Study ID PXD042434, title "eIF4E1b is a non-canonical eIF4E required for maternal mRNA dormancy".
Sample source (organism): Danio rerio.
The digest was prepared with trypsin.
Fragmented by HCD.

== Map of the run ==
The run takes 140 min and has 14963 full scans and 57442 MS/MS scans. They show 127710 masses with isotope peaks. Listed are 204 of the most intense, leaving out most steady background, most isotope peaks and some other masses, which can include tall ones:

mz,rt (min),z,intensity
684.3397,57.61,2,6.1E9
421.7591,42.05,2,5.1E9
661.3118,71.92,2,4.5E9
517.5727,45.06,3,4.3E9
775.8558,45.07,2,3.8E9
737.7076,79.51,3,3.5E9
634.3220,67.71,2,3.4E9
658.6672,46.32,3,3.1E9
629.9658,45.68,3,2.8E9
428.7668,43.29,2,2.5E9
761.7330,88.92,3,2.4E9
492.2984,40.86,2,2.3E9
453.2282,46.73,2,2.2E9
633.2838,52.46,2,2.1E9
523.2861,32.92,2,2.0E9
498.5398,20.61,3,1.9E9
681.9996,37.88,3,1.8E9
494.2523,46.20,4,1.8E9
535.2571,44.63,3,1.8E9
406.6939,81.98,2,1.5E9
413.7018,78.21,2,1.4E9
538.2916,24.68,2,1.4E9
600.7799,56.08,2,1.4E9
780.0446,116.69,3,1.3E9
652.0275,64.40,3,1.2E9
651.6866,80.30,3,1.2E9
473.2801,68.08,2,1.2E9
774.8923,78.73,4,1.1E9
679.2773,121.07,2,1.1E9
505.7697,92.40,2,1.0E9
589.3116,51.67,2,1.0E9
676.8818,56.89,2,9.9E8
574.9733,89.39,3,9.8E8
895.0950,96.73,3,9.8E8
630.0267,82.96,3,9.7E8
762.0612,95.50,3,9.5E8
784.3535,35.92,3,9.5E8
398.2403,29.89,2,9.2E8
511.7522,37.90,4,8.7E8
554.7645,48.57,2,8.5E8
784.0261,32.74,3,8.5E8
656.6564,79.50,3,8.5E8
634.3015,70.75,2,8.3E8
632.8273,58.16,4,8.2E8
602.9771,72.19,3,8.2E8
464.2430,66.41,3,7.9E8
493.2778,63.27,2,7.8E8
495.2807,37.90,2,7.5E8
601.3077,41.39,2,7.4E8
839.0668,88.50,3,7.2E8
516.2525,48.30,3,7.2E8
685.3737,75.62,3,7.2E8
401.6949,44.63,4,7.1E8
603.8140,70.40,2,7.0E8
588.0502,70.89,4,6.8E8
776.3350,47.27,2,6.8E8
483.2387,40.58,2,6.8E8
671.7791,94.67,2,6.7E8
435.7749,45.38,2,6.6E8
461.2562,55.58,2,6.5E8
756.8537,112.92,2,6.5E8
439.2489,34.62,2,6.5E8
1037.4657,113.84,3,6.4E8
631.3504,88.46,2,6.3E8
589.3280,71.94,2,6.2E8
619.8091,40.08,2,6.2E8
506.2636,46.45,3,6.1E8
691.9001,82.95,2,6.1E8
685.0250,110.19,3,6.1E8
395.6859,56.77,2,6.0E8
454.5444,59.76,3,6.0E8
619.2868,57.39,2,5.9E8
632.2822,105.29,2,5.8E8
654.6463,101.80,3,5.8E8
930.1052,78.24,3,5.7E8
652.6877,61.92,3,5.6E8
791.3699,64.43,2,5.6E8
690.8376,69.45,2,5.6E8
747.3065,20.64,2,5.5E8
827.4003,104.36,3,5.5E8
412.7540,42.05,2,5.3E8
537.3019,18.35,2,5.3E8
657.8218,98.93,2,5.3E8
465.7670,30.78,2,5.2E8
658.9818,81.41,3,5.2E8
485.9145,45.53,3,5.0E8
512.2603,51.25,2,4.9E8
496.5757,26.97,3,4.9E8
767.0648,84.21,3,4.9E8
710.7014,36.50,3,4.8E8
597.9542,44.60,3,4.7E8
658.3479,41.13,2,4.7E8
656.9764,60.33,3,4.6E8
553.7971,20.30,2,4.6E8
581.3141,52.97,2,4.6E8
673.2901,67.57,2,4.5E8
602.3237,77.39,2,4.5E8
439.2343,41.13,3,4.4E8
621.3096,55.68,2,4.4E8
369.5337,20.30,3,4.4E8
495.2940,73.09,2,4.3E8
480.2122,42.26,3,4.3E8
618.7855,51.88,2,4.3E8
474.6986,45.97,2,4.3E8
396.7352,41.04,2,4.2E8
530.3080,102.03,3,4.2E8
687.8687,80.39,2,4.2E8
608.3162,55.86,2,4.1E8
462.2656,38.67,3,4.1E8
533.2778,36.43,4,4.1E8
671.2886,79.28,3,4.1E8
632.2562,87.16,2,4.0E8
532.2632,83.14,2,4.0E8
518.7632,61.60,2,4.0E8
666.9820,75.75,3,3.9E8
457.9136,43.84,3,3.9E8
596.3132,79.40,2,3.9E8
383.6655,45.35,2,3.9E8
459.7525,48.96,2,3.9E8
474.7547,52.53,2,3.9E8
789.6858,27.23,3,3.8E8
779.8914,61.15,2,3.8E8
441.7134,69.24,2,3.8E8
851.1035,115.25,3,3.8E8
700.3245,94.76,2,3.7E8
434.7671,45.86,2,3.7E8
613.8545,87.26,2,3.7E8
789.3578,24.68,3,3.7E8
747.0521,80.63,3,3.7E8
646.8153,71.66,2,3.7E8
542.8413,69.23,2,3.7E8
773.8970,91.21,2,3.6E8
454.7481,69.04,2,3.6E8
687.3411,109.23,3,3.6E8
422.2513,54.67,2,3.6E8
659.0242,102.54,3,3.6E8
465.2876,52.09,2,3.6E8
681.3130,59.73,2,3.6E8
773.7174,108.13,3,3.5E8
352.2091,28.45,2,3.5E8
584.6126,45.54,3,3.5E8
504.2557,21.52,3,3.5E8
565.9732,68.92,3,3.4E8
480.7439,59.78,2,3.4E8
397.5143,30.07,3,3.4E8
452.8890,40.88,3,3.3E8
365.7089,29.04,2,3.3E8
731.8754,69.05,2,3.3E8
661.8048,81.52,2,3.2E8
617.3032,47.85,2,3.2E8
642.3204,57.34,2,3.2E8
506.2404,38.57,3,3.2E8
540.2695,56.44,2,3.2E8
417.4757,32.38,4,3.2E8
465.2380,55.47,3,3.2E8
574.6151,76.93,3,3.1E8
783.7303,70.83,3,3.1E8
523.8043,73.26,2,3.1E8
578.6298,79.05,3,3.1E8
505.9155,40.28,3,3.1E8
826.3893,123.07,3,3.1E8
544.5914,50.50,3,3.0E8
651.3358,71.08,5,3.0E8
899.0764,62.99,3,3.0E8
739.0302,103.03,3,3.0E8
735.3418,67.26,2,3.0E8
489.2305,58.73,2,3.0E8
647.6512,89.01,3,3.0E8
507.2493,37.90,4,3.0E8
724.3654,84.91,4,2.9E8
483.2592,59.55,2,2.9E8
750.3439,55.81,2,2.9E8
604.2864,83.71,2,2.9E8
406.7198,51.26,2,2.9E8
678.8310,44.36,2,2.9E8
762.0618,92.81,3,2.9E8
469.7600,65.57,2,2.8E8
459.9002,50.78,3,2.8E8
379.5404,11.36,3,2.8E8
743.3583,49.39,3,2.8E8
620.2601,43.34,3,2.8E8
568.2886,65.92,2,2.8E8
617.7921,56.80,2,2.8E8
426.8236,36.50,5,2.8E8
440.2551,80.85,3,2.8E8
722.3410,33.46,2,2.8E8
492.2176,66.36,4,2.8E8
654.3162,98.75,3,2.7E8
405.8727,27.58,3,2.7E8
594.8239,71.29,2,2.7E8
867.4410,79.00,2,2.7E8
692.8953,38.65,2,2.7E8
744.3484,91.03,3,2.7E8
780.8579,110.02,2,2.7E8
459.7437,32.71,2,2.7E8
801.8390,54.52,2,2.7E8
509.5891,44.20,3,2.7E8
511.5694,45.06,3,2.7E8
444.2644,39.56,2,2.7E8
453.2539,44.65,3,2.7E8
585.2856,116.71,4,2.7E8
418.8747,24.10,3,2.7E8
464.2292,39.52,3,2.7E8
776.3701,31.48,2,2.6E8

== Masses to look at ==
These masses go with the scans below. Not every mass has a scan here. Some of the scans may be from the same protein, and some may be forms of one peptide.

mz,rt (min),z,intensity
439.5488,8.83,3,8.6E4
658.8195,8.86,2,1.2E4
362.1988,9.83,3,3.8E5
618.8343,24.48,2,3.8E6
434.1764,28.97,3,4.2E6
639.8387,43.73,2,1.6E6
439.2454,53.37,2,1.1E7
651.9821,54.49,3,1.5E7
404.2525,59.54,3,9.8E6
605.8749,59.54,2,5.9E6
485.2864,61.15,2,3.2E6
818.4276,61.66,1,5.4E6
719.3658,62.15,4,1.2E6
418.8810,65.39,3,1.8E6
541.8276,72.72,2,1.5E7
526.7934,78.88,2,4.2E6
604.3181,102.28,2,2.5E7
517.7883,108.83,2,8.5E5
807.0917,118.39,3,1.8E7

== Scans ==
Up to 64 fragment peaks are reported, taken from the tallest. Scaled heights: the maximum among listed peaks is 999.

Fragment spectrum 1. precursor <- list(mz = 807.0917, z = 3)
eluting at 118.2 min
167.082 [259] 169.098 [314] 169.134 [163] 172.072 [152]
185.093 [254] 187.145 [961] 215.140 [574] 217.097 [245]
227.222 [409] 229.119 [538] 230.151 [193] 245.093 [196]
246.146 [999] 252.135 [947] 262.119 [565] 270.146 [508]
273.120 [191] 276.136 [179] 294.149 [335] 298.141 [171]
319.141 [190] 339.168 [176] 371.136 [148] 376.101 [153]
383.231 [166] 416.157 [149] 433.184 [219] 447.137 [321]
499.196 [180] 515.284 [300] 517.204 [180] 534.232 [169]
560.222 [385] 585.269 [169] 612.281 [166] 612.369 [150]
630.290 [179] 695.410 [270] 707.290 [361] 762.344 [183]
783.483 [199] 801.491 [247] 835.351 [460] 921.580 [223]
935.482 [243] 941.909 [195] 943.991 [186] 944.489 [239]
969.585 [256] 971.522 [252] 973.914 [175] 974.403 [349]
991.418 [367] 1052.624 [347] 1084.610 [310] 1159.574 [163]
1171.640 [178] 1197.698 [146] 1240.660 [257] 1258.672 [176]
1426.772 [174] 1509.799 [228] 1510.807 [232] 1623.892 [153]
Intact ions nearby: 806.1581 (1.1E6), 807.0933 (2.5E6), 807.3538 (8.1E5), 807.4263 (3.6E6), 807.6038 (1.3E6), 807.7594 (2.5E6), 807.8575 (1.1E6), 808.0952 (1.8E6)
Best hit: unidentified

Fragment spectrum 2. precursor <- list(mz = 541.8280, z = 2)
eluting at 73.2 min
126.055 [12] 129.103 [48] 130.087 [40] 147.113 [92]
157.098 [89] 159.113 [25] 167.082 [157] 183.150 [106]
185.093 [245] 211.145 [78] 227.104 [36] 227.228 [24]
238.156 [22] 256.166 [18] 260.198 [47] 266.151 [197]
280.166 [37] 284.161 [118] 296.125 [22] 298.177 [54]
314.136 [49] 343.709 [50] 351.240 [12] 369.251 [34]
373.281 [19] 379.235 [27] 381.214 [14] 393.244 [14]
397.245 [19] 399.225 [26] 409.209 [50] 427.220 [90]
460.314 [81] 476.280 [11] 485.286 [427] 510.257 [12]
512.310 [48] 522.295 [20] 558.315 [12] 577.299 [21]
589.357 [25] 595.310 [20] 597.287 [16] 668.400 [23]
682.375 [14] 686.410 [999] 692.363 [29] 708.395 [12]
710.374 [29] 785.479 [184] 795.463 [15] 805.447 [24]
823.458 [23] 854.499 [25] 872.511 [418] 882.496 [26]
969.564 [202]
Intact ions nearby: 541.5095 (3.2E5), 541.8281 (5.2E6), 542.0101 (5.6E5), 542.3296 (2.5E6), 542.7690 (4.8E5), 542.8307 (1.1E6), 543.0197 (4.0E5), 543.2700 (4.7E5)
Best hit: IPSVPESLLK
Match probability: 99%
Labelled peaks:
686.410	y6+
485.286	y9++
872.511	y8+
185.093	int(PS)
969.564	y9+
266.151	int(PSV-H2O)
785.479	y7+
167.082	int(PS-H2O)
284.161	int(PSV)
183.150	a2+
147.113	y1+
427.220	int(PESL)
157.098	int(PS-CO)
460.314	y4+
211.145	b2+
298.177	b3+
343.709	y6++
314.136	int(PES)
129.103	y1-H2O+
260.198	y2+
130.087	y1-NH3+
280.166	b3-H2O+
227.104	int(PE)
369.251	a4+
710.374	b7+
692.363	b7-H2O+
379.235	b4-H2O+
589.357	y5+
854.499	y8-H2O+
805.447	b8-H2O+
668.400	y6-H2O+
823.458	b8+
296.125	int(PES-H2O)
373.281	y3+
397.245	b4+
597.287	int(PSVPES)
795.463	a8+
393.244	y7++
682.375	a7+
381.214	int(PSVP)
510.257	int(PSVPE)

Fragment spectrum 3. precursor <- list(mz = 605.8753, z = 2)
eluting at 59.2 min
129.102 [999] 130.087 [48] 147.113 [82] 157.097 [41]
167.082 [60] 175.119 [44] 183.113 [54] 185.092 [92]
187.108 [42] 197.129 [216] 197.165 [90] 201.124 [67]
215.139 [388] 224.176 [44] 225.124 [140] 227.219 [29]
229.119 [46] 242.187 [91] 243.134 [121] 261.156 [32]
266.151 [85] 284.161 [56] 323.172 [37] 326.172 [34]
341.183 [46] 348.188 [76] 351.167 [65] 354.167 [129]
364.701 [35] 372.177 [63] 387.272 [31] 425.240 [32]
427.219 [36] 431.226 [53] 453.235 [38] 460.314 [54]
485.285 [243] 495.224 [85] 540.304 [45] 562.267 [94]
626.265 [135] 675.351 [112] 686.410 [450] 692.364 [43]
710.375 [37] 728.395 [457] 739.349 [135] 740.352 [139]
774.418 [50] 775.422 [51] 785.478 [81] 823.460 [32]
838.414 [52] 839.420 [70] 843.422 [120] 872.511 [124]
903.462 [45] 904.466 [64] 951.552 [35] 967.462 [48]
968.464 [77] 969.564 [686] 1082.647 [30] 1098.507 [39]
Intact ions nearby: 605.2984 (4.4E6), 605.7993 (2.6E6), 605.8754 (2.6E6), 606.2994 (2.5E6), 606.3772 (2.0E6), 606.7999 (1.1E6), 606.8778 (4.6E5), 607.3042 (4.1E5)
Compared with scan 2, this peptide measures about 128.09 Da heavier. The peaks in common include scan 2's y1+, y4+, y6+, y7+, y8+, y9+ and y9++. Shifted by that mass: that scan's b8+ to 951.552 (b9+ here).
Best hit: KIPSVPESLLK
Match probability: 99%
Labelled peaks:
129.102	y1-H2O+
969.564	y9+
686.410	y6+
485.285	y9++
872.511	y8+
242.187	b2+
266.151	int(PSV-H2O)
147.113	y1+
785.478	y7+
284.161	int(PSV)
460.314	y4+
130.087	y1-NH3+
540.304	int(PESLL)
224.176	b2-H2O+
427.219	int(PESL)
951.552	b9+
326.172	int(VPE)
1082.647	y10+
Likely also present: ELEVLMM[Oxidation]SNK [z=2] - b2+ 243.134, y2+ 261.156, y3+ 348.188, b3+ 372.177, y4+ 495.224, y5+ 626.265, y6+ 739.349, y7+ 838.414, y8+ 967.462

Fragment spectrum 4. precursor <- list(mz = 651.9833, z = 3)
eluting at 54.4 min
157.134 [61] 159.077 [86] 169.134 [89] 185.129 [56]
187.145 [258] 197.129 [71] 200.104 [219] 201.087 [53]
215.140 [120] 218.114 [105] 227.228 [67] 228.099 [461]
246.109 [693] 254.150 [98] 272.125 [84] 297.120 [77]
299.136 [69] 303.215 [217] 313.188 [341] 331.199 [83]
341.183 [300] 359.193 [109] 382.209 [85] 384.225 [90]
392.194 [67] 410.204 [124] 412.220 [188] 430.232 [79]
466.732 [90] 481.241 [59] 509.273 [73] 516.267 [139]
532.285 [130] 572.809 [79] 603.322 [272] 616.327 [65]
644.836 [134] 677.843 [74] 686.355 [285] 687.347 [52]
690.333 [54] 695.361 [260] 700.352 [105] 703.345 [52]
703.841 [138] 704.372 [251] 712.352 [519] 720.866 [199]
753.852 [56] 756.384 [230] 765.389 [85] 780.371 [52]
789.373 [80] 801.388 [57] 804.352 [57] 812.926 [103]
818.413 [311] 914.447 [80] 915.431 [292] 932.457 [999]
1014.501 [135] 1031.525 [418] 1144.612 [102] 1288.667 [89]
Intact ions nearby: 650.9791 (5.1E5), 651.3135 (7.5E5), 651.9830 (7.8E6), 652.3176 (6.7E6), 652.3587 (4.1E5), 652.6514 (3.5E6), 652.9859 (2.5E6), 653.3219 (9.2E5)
Best hit: no reliable match

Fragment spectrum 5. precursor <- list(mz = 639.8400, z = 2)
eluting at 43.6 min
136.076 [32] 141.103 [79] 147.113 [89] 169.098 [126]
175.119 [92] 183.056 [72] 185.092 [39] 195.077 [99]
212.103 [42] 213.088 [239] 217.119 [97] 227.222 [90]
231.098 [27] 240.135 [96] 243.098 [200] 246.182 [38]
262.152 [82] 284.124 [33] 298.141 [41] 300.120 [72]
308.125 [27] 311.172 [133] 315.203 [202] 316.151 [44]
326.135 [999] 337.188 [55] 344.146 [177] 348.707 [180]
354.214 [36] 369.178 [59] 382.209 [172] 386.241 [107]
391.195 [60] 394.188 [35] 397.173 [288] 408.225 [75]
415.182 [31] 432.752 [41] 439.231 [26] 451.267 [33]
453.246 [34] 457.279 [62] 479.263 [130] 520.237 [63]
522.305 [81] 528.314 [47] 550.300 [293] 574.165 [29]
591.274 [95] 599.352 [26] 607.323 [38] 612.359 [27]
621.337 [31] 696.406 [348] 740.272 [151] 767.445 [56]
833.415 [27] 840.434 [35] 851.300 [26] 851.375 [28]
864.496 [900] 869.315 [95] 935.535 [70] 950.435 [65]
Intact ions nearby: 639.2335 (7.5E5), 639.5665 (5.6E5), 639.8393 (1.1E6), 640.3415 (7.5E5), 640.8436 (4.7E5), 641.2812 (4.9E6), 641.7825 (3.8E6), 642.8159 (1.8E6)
Best hit: [Acetyl]-AETAPAPAAAAPAK
Match probability: 99%
Labelled peaks:
326.135	b3-H2O+
864.496	y10+
696.406	y8+
397.173	b4-H2O+
213.088	int(ET-H2O)
315.203	y3+
243.098	b2+
348.707	y8++
344.146	b3+
382.209	int(PAAAA)
311.172	int(APAA)
479.263	int(PAPAAA)
169.098	int(AP)
386.241	y4+
240.135	int(APA)
147.113	y1+
141.103	int(AP-CO)
408.225	int(PAPAA)
935.535	y11+
457.279	y5+
767.445	y9+
337.188	int(APAP)
528.314	y6+
316.151	a3+
432.752	y10++
415.182	b4+
231.098	int(ET)
599.352	y7+

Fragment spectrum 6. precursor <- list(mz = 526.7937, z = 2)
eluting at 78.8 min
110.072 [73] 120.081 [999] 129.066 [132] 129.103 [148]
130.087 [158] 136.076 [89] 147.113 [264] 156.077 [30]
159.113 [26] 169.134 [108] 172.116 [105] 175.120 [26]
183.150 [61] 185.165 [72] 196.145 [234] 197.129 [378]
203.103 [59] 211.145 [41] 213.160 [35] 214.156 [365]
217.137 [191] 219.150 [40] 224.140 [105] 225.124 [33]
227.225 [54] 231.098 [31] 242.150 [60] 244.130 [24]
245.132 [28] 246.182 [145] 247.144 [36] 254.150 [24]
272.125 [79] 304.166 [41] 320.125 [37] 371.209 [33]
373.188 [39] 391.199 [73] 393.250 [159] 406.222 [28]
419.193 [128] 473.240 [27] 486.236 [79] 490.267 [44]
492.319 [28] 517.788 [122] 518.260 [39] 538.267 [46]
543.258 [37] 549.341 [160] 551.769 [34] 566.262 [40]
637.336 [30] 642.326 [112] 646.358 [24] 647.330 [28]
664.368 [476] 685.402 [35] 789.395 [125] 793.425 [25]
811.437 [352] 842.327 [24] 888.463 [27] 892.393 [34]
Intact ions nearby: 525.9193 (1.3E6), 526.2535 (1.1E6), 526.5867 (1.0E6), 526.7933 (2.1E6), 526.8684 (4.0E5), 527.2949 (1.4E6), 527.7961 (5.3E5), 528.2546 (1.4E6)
Best hit: QIFN[Deamidated]GVFVK
Match probability: 99%
Labelled peaks:
120.081	immonium F
664.368	y6+
214.156	a2+
811.437	y7+
147.113	y1+
549.341	y5+
393.250	y3+
130.087	y1-NH3+
129.103	y1-H2O+
246.182	y2+
419.193	int(FN[Deamidated]GV)
789.395	b7-H2O+
517.788	prec-H2O++
642.326	b6-H2O+
224.140	b2-H2O+
486.236	b4-H2O+
272.125	int(N[Deamidated]GV)
242.150	b2+
304.166	int(GVF)
219.150	int(VF-CO)
543.258	b5-H2O+
320.125	int(FN[Deamidated]G)
247.144	int(VF)
371.209	b3-H2O+
225.124	b2-NH3+
406.222	y7++
492.319	y4+
888.463	b8-H2O+

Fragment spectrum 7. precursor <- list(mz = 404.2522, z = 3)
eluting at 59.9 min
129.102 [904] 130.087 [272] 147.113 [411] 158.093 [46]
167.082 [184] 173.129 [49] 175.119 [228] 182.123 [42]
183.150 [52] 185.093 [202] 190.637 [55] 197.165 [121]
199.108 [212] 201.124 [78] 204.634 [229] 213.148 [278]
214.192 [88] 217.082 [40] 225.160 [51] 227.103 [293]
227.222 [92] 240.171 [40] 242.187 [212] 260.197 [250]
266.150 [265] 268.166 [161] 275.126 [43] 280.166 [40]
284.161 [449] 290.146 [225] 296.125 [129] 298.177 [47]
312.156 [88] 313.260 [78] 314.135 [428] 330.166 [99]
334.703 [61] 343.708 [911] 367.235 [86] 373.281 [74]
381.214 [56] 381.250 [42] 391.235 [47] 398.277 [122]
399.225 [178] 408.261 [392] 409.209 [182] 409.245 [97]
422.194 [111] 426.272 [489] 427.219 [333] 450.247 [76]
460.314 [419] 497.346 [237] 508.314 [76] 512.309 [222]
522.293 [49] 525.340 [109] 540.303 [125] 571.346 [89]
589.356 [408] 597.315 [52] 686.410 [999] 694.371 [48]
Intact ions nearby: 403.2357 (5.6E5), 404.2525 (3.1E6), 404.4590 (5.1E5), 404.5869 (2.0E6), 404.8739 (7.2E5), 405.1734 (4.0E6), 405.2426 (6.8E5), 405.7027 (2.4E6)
Same neutral mass as scan 3, in a different charge state. The peaks in common include that scan's b2+, y1+, y4+ and y6+.
Best hit: KIPSVPESLLK
Match probability: 99%
Labelled peaks:
686.410	y6+
343.708	y6++
129.102	y1-H2O+
426.272	b4+
284.161	int(PSV)
314.135	int(PES)
460.314	y4+
147.113	y1+
589.356	y5+
408.261	b4-H2O+
427.219	int(PESL)
227.103	int(PE)
130.087	y1-NH3+
266.150	int(PSV-H2O)
260.197	y2+
497.346	a5+
204.634	b4-H2O++
242.187	b2+
199.108	int(PE-CO)
185.093	int(PS)
167.082	int(PS-H2O)
296.125	int(PES-H2O)
540.303	int(PESLL)
398.277	a4+
525.340	b5+
330.166	int(ESL)
409.245	b4-NH3+
571.346	y5-H2O+
214.192	a2+
312.156	int(ESL-H2O)
201.124	int(SL)
508.314	b5-NH3+
373.281	y3+
334.703	y6-H2O++
381.214	int(PSVP)
225.160	b2-NH3+
173.129	int(SL-CO)
298.177	int(IPS)
217.082	int(ES)
280.166	int(IPS-H2O)

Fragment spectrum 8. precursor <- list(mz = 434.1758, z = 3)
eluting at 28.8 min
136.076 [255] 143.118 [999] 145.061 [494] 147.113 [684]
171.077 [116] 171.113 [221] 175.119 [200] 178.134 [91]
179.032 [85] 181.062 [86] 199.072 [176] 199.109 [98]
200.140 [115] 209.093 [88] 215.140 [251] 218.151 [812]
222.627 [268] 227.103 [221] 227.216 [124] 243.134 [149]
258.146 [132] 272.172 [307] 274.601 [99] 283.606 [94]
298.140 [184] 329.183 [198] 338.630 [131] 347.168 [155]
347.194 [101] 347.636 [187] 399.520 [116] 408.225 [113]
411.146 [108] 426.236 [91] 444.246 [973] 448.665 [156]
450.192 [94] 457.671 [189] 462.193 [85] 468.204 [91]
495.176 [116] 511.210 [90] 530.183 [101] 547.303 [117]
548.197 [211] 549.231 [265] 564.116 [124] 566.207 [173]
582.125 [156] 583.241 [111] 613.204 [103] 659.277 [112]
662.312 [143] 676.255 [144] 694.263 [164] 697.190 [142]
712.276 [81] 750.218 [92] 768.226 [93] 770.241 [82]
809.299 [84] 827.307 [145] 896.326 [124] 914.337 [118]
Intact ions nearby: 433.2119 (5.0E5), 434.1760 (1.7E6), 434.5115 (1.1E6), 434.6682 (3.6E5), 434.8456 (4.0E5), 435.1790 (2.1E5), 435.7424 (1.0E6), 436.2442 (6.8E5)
Best hit: unidentified

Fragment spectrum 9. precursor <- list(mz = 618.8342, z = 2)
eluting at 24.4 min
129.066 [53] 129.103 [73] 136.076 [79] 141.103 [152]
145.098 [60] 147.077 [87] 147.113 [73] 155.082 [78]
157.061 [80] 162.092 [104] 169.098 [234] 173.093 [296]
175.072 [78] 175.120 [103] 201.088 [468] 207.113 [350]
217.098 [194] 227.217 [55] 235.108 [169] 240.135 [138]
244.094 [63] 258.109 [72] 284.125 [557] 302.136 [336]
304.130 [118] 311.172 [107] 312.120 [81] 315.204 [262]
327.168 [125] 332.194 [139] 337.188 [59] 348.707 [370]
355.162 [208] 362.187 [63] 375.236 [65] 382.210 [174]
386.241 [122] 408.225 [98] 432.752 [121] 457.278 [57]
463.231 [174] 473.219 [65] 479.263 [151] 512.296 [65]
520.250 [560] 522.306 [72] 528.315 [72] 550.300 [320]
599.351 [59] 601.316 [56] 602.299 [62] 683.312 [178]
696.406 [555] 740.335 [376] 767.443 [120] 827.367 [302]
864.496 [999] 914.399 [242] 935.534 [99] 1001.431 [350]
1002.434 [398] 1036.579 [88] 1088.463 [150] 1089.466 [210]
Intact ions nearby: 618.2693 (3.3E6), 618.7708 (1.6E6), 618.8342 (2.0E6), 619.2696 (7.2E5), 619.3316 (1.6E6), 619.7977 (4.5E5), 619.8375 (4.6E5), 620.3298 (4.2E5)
Compared with scan 5, this peptide measures about 42.01 Da lighter. Recurring here: that scan's y6+, y7+, y8+, y8++, y9+, y10+, y10++ and y11+. Moved by the same mass: scan 5's b2+ to 201.088, b3+ to 302.136.
Best hit: AETAPAPAAAAPAK
Match probability: 99%
Labelled peaks:
864.496	y10+
284.125	b3-H2O+
696.406	y8+
201.088	b2+
348.707	y8++
302.136	b3+
173.093	a2+
315.204	y3+
169.098	int(AP)
355.162	b4-H2O+
382.210	int(PAAAA)
141.103	int(AP-CO)
479.263	int(PAPAAA)
240.135	int(APA)
386.241	y4+
432.752	y10++
767.443	y9+
311.172	int(APAA)
935.534	y11+
408.225	int(PAPAA)
1036.579	y12+
147.113	y1+
129.103	y1-H2O+
528.315	y6+
599.351	y7+
337.188	int(APAP)
457.278	y5+
Likely also present: FSSSSGYGGGSSR [z=2] - y1+ 175.120, b2+ 235.108, y5+ 463.231, y6+ 520.250, y7+ 683.312, y8+ 740.335, y9+ 827.367, y10+ 914.399, y11+ 1001.431, y12+ 1088.463

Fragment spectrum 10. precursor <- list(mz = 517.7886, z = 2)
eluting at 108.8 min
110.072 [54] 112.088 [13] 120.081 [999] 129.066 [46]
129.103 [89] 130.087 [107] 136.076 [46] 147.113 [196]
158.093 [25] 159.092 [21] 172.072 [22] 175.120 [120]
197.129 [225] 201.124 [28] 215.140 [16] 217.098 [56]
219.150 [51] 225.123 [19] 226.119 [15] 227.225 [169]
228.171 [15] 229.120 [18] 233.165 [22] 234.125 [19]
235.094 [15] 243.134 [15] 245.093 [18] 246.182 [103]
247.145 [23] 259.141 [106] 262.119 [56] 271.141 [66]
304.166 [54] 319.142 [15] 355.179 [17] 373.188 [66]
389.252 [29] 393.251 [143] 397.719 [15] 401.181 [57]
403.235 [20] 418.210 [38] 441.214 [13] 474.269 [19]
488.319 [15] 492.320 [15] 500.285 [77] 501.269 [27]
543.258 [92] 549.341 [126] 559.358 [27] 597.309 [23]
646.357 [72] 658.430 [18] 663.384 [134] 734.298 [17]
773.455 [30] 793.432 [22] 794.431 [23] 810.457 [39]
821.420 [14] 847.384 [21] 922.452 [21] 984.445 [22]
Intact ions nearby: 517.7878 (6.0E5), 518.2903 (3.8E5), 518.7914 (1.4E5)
Compared with scan 6, this peptide measures about 18.01 Da lighter. Recurring here: scan 6's y1+, y2+, y3+, y4+ and y5+.
Best hit: [Gln->pyro-Glu]-QIFNGVFVK
Match probability: 99%
Labelled peaks:
120.081	immonium F
197.129	a2+
147.113	y1+
393.251	y3+
663.384	y6+
549.341	y5+
130.087	y1-NH3+
246.182	y2+
543.258	b5+
129.103	y1-H2O+
646.357	y6-NH3+
271.141	int(NGV)
262.119	int(FN)
304.166	int(GVF)
219.150	int(VF-CO)
810.457	y7+
418.210	int(FNGV)
247.145	int(VF)
172.072	int(NG)
793.432	y7-NH3+
403.235	int(GVFV)
234.125	int(FN-CO)
225.123	b2+
319.142	int(FNG)
492.320	y4+
228.171	y2-H2O+

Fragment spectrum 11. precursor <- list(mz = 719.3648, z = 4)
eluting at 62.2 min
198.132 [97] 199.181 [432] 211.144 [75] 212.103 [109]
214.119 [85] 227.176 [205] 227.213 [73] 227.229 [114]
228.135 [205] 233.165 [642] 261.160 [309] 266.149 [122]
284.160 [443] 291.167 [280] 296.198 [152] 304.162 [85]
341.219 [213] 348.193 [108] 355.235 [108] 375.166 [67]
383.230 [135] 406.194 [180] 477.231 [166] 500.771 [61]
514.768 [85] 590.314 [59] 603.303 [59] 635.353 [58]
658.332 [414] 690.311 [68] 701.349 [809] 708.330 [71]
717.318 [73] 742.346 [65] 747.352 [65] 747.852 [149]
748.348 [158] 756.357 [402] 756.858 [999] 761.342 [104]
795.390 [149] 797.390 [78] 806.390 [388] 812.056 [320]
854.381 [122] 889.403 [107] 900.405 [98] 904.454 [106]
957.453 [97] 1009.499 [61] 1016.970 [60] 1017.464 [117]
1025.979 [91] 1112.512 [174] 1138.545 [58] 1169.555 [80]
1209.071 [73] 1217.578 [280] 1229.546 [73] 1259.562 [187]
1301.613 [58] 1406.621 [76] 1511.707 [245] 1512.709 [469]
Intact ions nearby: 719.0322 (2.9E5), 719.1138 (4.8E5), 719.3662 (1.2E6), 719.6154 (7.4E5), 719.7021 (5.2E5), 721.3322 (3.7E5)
Best hit: ILNVPLSSHLAANHFNQQQAEQEER picked at isotope +1
Match probability: 99%
Labelled peaks:
199.181	a2+
812.056	y21+++
1217.578	y21++
341.219	b3+
227.176	b2+
1259.562	y10+
1112.512	y19++
1017.464	y8+
889.403	y7+
761.342	y6+
900.405	y15++
304.162	y2+
1406.621	y11+
1209.071	y21-NH3++
690.311	y5+
1016.970	y17-NH3++
635.353	int(PLSSHL)

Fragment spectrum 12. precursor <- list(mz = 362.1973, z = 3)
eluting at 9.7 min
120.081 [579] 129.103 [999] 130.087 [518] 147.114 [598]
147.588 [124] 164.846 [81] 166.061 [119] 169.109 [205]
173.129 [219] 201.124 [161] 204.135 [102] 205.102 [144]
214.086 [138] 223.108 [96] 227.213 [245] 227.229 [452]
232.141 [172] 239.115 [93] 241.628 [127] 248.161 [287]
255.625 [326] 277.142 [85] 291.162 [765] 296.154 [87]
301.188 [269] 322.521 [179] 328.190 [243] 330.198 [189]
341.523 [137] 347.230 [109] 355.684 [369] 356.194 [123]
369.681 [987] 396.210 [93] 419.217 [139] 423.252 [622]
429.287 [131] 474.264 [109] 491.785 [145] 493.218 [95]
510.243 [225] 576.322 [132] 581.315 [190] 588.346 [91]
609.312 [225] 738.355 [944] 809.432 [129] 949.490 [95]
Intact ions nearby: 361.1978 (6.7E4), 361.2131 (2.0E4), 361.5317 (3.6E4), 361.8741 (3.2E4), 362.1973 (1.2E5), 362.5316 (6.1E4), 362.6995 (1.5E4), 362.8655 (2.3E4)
Best hit: HRDTVEVTK
Match probability: 99%
Labelled peaks:
129.103	y1-H2O+
369.681	b6++
738.355	b6+
147.114	y1+
130.087	y1-NH3+
255.625	b4++
248.161	y2+
328.190	int(VEV)
510.243	b4+
609.312	b5+
173.129	int(TV-CO)
581.315	a5+
201.124	int(TV)
205.102	b3++
419.217	b7++
147.588	b2++
356.194	prec-H2O+++
474.264	y8++
347.230	y3+
493.218	b4-NH3+
396.210	y7++
296.154	b5-H2O++
277.142	b2-NH3+

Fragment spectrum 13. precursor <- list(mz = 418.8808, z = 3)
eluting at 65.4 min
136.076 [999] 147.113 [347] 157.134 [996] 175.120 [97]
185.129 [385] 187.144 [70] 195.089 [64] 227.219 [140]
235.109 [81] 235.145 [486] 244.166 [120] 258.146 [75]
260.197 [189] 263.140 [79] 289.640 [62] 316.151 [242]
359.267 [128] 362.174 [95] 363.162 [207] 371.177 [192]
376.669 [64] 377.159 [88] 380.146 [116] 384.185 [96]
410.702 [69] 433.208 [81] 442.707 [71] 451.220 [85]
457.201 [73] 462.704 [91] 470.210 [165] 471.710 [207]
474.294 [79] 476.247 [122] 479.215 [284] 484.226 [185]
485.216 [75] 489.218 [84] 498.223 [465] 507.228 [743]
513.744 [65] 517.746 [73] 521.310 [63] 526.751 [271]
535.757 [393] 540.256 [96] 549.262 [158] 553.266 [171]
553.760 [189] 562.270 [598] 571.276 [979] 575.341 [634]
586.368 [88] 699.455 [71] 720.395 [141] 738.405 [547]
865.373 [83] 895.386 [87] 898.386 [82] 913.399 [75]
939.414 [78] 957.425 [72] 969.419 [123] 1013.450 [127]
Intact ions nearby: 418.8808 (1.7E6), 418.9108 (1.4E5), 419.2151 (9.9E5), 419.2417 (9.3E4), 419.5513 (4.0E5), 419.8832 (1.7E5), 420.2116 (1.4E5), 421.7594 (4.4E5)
Best hit: IALTDNSLIEK + a calcium ion in place of two protons (+37.947 Da) (site open)
Match probability: 40%
Alternatives: something else, probability 60%
Labelled peaks:
157.134	a2+
571.276	y10++
562.270	y10-H2O++
535.757	y9++
185.129	b2+
147.113	y1+
479.215	y8++
526.751	y9-H2O++
470.210	y8-H2O++
939.414	y8-H2O+
258.146	y2-H2O+
957.425	y8+

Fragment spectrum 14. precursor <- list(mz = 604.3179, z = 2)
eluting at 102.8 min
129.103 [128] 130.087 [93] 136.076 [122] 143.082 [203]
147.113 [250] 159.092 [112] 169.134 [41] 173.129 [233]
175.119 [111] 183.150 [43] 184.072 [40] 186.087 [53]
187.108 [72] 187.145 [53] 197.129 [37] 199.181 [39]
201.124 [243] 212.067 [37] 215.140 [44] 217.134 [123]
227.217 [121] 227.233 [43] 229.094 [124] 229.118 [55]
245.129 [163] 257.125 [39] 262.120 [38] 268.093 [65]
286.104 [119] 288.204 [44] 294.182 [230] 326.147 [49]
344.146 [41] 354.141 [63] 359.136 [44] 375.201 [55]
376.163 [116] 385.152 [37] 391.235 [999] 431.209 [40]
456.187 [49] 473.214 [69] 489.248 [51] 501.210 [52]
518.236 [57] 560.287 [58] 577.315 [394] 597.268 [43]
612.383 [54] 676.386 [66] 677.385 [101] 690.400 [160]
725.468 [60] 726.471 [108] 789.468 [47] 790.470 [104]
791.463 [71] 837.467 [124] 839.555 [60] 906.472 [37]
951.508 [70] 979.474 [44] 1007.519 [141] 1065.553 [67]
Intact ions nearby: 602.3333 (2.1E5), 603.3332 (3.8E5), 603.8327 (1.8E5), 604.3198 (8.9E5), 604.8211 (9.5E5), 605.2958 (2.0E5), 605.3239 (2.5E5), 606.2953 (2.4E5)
Best hit: AANNFLWPFK
Match probability: 99%
Labelled peaks:
391.235	y3+
577.315	y4+
147.113	y1+
294.182	y2+
143.082	b2+
245.129	int(PF)
690.400	y5+
129.103	y1-H2O+
229.094	int(NN)
837.467	y6+
217.134	int(PF-CO)
376.163	int(NNF)
159.092	immonium W
130.087	y1-NH3+
951.508	y7+
1065.553	y8+
354.141	b4-NH3+
560.287	y4-NH3+
518.236	b5+
375.201	int(NFL)
186.087	int(AN)
501.210	b5-NH3+
489.248	int(NNFL)
431.209	int(WPF)
257.125	b3+
262.120	int(NF)

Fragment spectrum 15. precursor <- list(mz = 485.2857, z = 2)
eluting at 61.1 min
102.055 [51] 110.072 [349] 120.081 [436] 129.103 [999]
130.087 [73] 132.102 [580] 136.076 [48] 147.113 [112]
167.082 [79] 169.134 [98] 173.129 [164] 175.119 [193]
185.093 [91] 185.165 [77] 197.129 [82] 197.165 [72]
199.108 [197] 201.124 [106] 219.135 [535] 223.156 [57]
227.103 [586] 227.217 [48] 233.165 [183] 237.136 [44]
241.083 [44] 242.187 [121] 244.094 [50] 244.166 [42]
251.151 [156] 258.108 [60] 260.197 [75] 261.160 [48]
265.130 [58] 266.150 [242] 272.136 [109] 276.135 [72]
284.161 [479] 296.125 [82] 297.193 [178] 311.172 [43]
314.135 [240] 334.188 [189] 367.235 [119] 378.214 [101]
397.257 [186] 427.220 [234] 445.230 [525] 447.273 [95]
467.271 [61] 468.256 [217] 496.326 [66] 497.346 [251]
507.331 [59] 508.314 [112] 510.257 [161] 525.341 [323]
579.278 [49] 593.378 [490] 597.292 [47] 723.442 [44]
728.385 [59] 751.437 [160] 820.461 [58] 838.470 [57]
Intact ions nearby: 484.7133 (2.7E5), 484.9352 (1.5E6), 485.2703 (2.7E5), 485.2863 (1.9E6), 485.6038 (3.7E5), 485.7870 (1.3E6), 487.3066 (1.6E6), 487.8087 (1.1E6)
Against scan 7, the neutral mass is about 241.18 Da lighter. The peaks in common include scan 7's b2+ and b5+. Shifted by that mass: that scan's y3+ to 132.102 (y1+ here), y4+ to 219.135 (y2+ here), y6+ to 445.230 (y4+ here).
Best hit: KIPSVPESL
Match probability: 98%
Labelled peaks:
132.102	y1+
219.135	y2+
445.230	y4+
284.161	int(PSV)
525.341	b5+
497.346	a5+
266.150	int(PSV-H2O)
314.135	int(PES)
427.220	y4-H2O+
510.257	int(PSVPE)
751.437	b7+
242.187	b2+
508.314	b5-NH3+
201.124	y2-H2O+
296.125	int(PES-H2O)
728.385	y7+
507.331	b5-H2O+
820.461	b8-H2O+
838.470	b8+
102.055	immonium E
597.292	int(PSVPES)
723.442	a7+

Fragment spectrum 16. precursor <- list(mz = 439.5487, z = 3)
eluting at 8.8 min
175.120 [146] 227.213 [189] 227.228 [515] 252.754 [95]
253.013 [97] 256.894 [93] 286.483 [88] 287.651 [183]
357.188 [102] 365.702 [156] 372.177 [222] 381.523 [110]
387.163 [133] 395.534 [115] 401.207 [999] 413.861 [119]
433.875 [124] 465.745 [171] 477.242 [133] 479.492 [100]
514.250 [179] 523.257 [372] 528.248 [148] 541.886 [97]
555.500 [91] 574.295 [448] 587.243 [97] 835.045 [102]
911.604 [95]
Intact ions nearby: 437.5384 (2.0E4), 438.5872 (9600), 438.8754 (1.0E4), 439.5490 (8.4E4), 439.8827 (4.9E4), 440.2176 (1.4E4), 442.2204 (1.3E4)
Best hit: DRDAERPSGASR
Match probability: 99%
Labelled peaks:
401.207	y11+++
574.295	y6+
523.257	y10++
372.177	b6++
287.651	y6++
514.250	y10-H2O++
465.745	y9++
365.702	y7++
528.248	b10++
175.120	y1+
477.242	y5+
387.163	b3+
433.875	prec-NH3+++
357.188	y7-NH3++
587.243	b5+

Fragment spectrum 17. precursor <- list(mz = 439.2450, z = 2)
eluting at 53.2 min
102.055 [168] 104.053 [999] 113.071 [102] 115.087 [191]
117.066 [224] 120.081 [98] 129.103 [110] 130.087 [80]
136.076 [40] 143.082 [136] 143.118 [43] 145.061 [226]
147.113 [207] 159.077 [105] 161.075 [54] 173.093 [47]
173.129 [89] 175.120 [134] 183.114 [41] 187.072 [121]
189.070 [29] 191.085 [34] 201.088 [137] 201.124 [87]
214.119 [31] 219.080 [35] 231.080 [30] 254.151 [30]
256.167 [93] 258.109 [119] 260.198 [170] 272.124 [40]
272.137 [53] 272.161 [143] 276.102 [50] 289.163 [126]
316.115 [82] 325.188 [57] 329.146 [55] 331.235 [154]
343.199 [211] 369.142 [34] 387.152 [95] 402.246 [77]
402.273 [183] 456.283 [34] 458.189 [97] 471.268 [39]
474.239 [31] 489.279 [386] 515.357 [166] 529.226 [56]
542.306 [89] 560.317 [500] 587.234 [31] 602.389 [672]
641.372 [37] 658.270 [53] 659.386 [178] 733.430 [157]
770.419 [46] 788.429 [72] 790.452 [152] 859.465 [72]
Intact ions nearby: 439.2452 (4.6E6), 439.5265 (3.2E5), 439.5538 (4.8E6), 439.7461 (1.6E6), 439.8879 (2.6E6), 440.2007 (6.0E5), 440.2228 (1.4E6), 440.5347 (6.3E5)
Best hit: SGMSLAALK
Match probability: 99%
Labelled peaks:
104.053	immonium M
602.389	y6+
145.061	b2+
117.066	a2+
343.199	int(SLAA)
147.113	y1+
115.087	int(AA-CO)
402.273	y4+
260.198	y2+
515.357	y5+
733.430	y7+
331.235	y3+
790.452	y8+
272.161	int(SLA)
143.082	int(AA)
129.103	y1-H2O+
256.167	int(LAA)
173.129	int(SL-CO)
201.124	int(SL)
130.087	y1-NH3+
161.075	int(GM-CO)
276.102	b3+
183.114	int(SL-H2O)
219.080	int(MS)
191.085	int(MS-CO)
254.151	int(SLA-H2O)
189.070	int(GM)

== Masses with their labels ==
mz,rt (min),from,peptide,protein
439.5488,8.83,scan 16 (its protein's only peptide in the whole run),DRDAERPSGASR,upf2 (rests on one peptide)
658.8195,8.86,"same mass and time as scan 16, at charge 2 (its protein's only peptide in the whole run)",DRDAERPSGASR,upf2 (rests on one peptide)
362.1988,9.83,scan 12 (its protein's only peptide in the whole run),HRDTVEVTK,mpv17l2 (rests on one peptide)
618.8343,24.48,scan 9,AETAPAPAAAAPAK,Histone H1 (A0A8M6Z7Z5)
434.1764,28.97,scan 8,unlabelled,-
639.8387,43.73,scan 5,[Acetyl]-AETAPAPAAAAPAK,Histone H1 (A0A8M6Z7Z5)
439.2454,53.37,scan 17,SGMSLAALK,Histone H1 (A0A8M6Z7Z5)
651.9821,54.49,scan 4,unlabelled,-
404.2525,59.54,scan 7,KIPSVPESLLK,rpl7
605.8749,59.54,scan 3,KIPSVPESLLK,rpl7
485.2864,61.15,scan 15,KIPSVPESL,rpl7
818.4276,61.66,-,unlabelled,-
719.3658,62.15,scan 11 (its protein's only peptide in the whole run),ILNVPLSSHLAANHFNQQQAEQEER picked at isotope +1,upf2 (rests on one peptide)
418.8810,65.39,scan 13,"IALTDNSLIEK and a calcium ion in place of two protons (+37.947 Da), position not fixed by the fragments (only a guess)","rpl7, if the peptide is right"
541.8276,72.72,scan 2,IPSVPESLLK,rpl7
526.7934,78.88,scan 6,QIFN[Deamidated]GVFVK,rpl7
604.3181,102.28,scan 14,AANNFLWPFK,rpl7
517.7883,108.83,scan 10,[Gln->pyro-Glu]-QIFNGVFVK,rpl7
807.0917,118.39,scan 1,unlabelled,-

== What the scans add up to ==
- Scans 2, 3, 6, 7, 10, 14 and 15: 5 peptides of Large ribosomal subunit protein uL30 (rpl7, Q6Q417). These scans cover residues 8-18, 114-122 and 201-210 of its 246 residues. Scan 13 may belong here too.
- Scans 5, 9 and 17: 2 peptides of Histone H1 (LOC569982, A0A8M6Z7Z5). These scans cover residues 2-15 and 47-55 of its 200 residues.
- Scans 11 and 16: 2 peptides of Regulator of nonsense transcripts 2 isoform X1 (upf2, A0AC58J8W6). These scans cover residues 26-37 and 1181-1205 of its 1268 residues.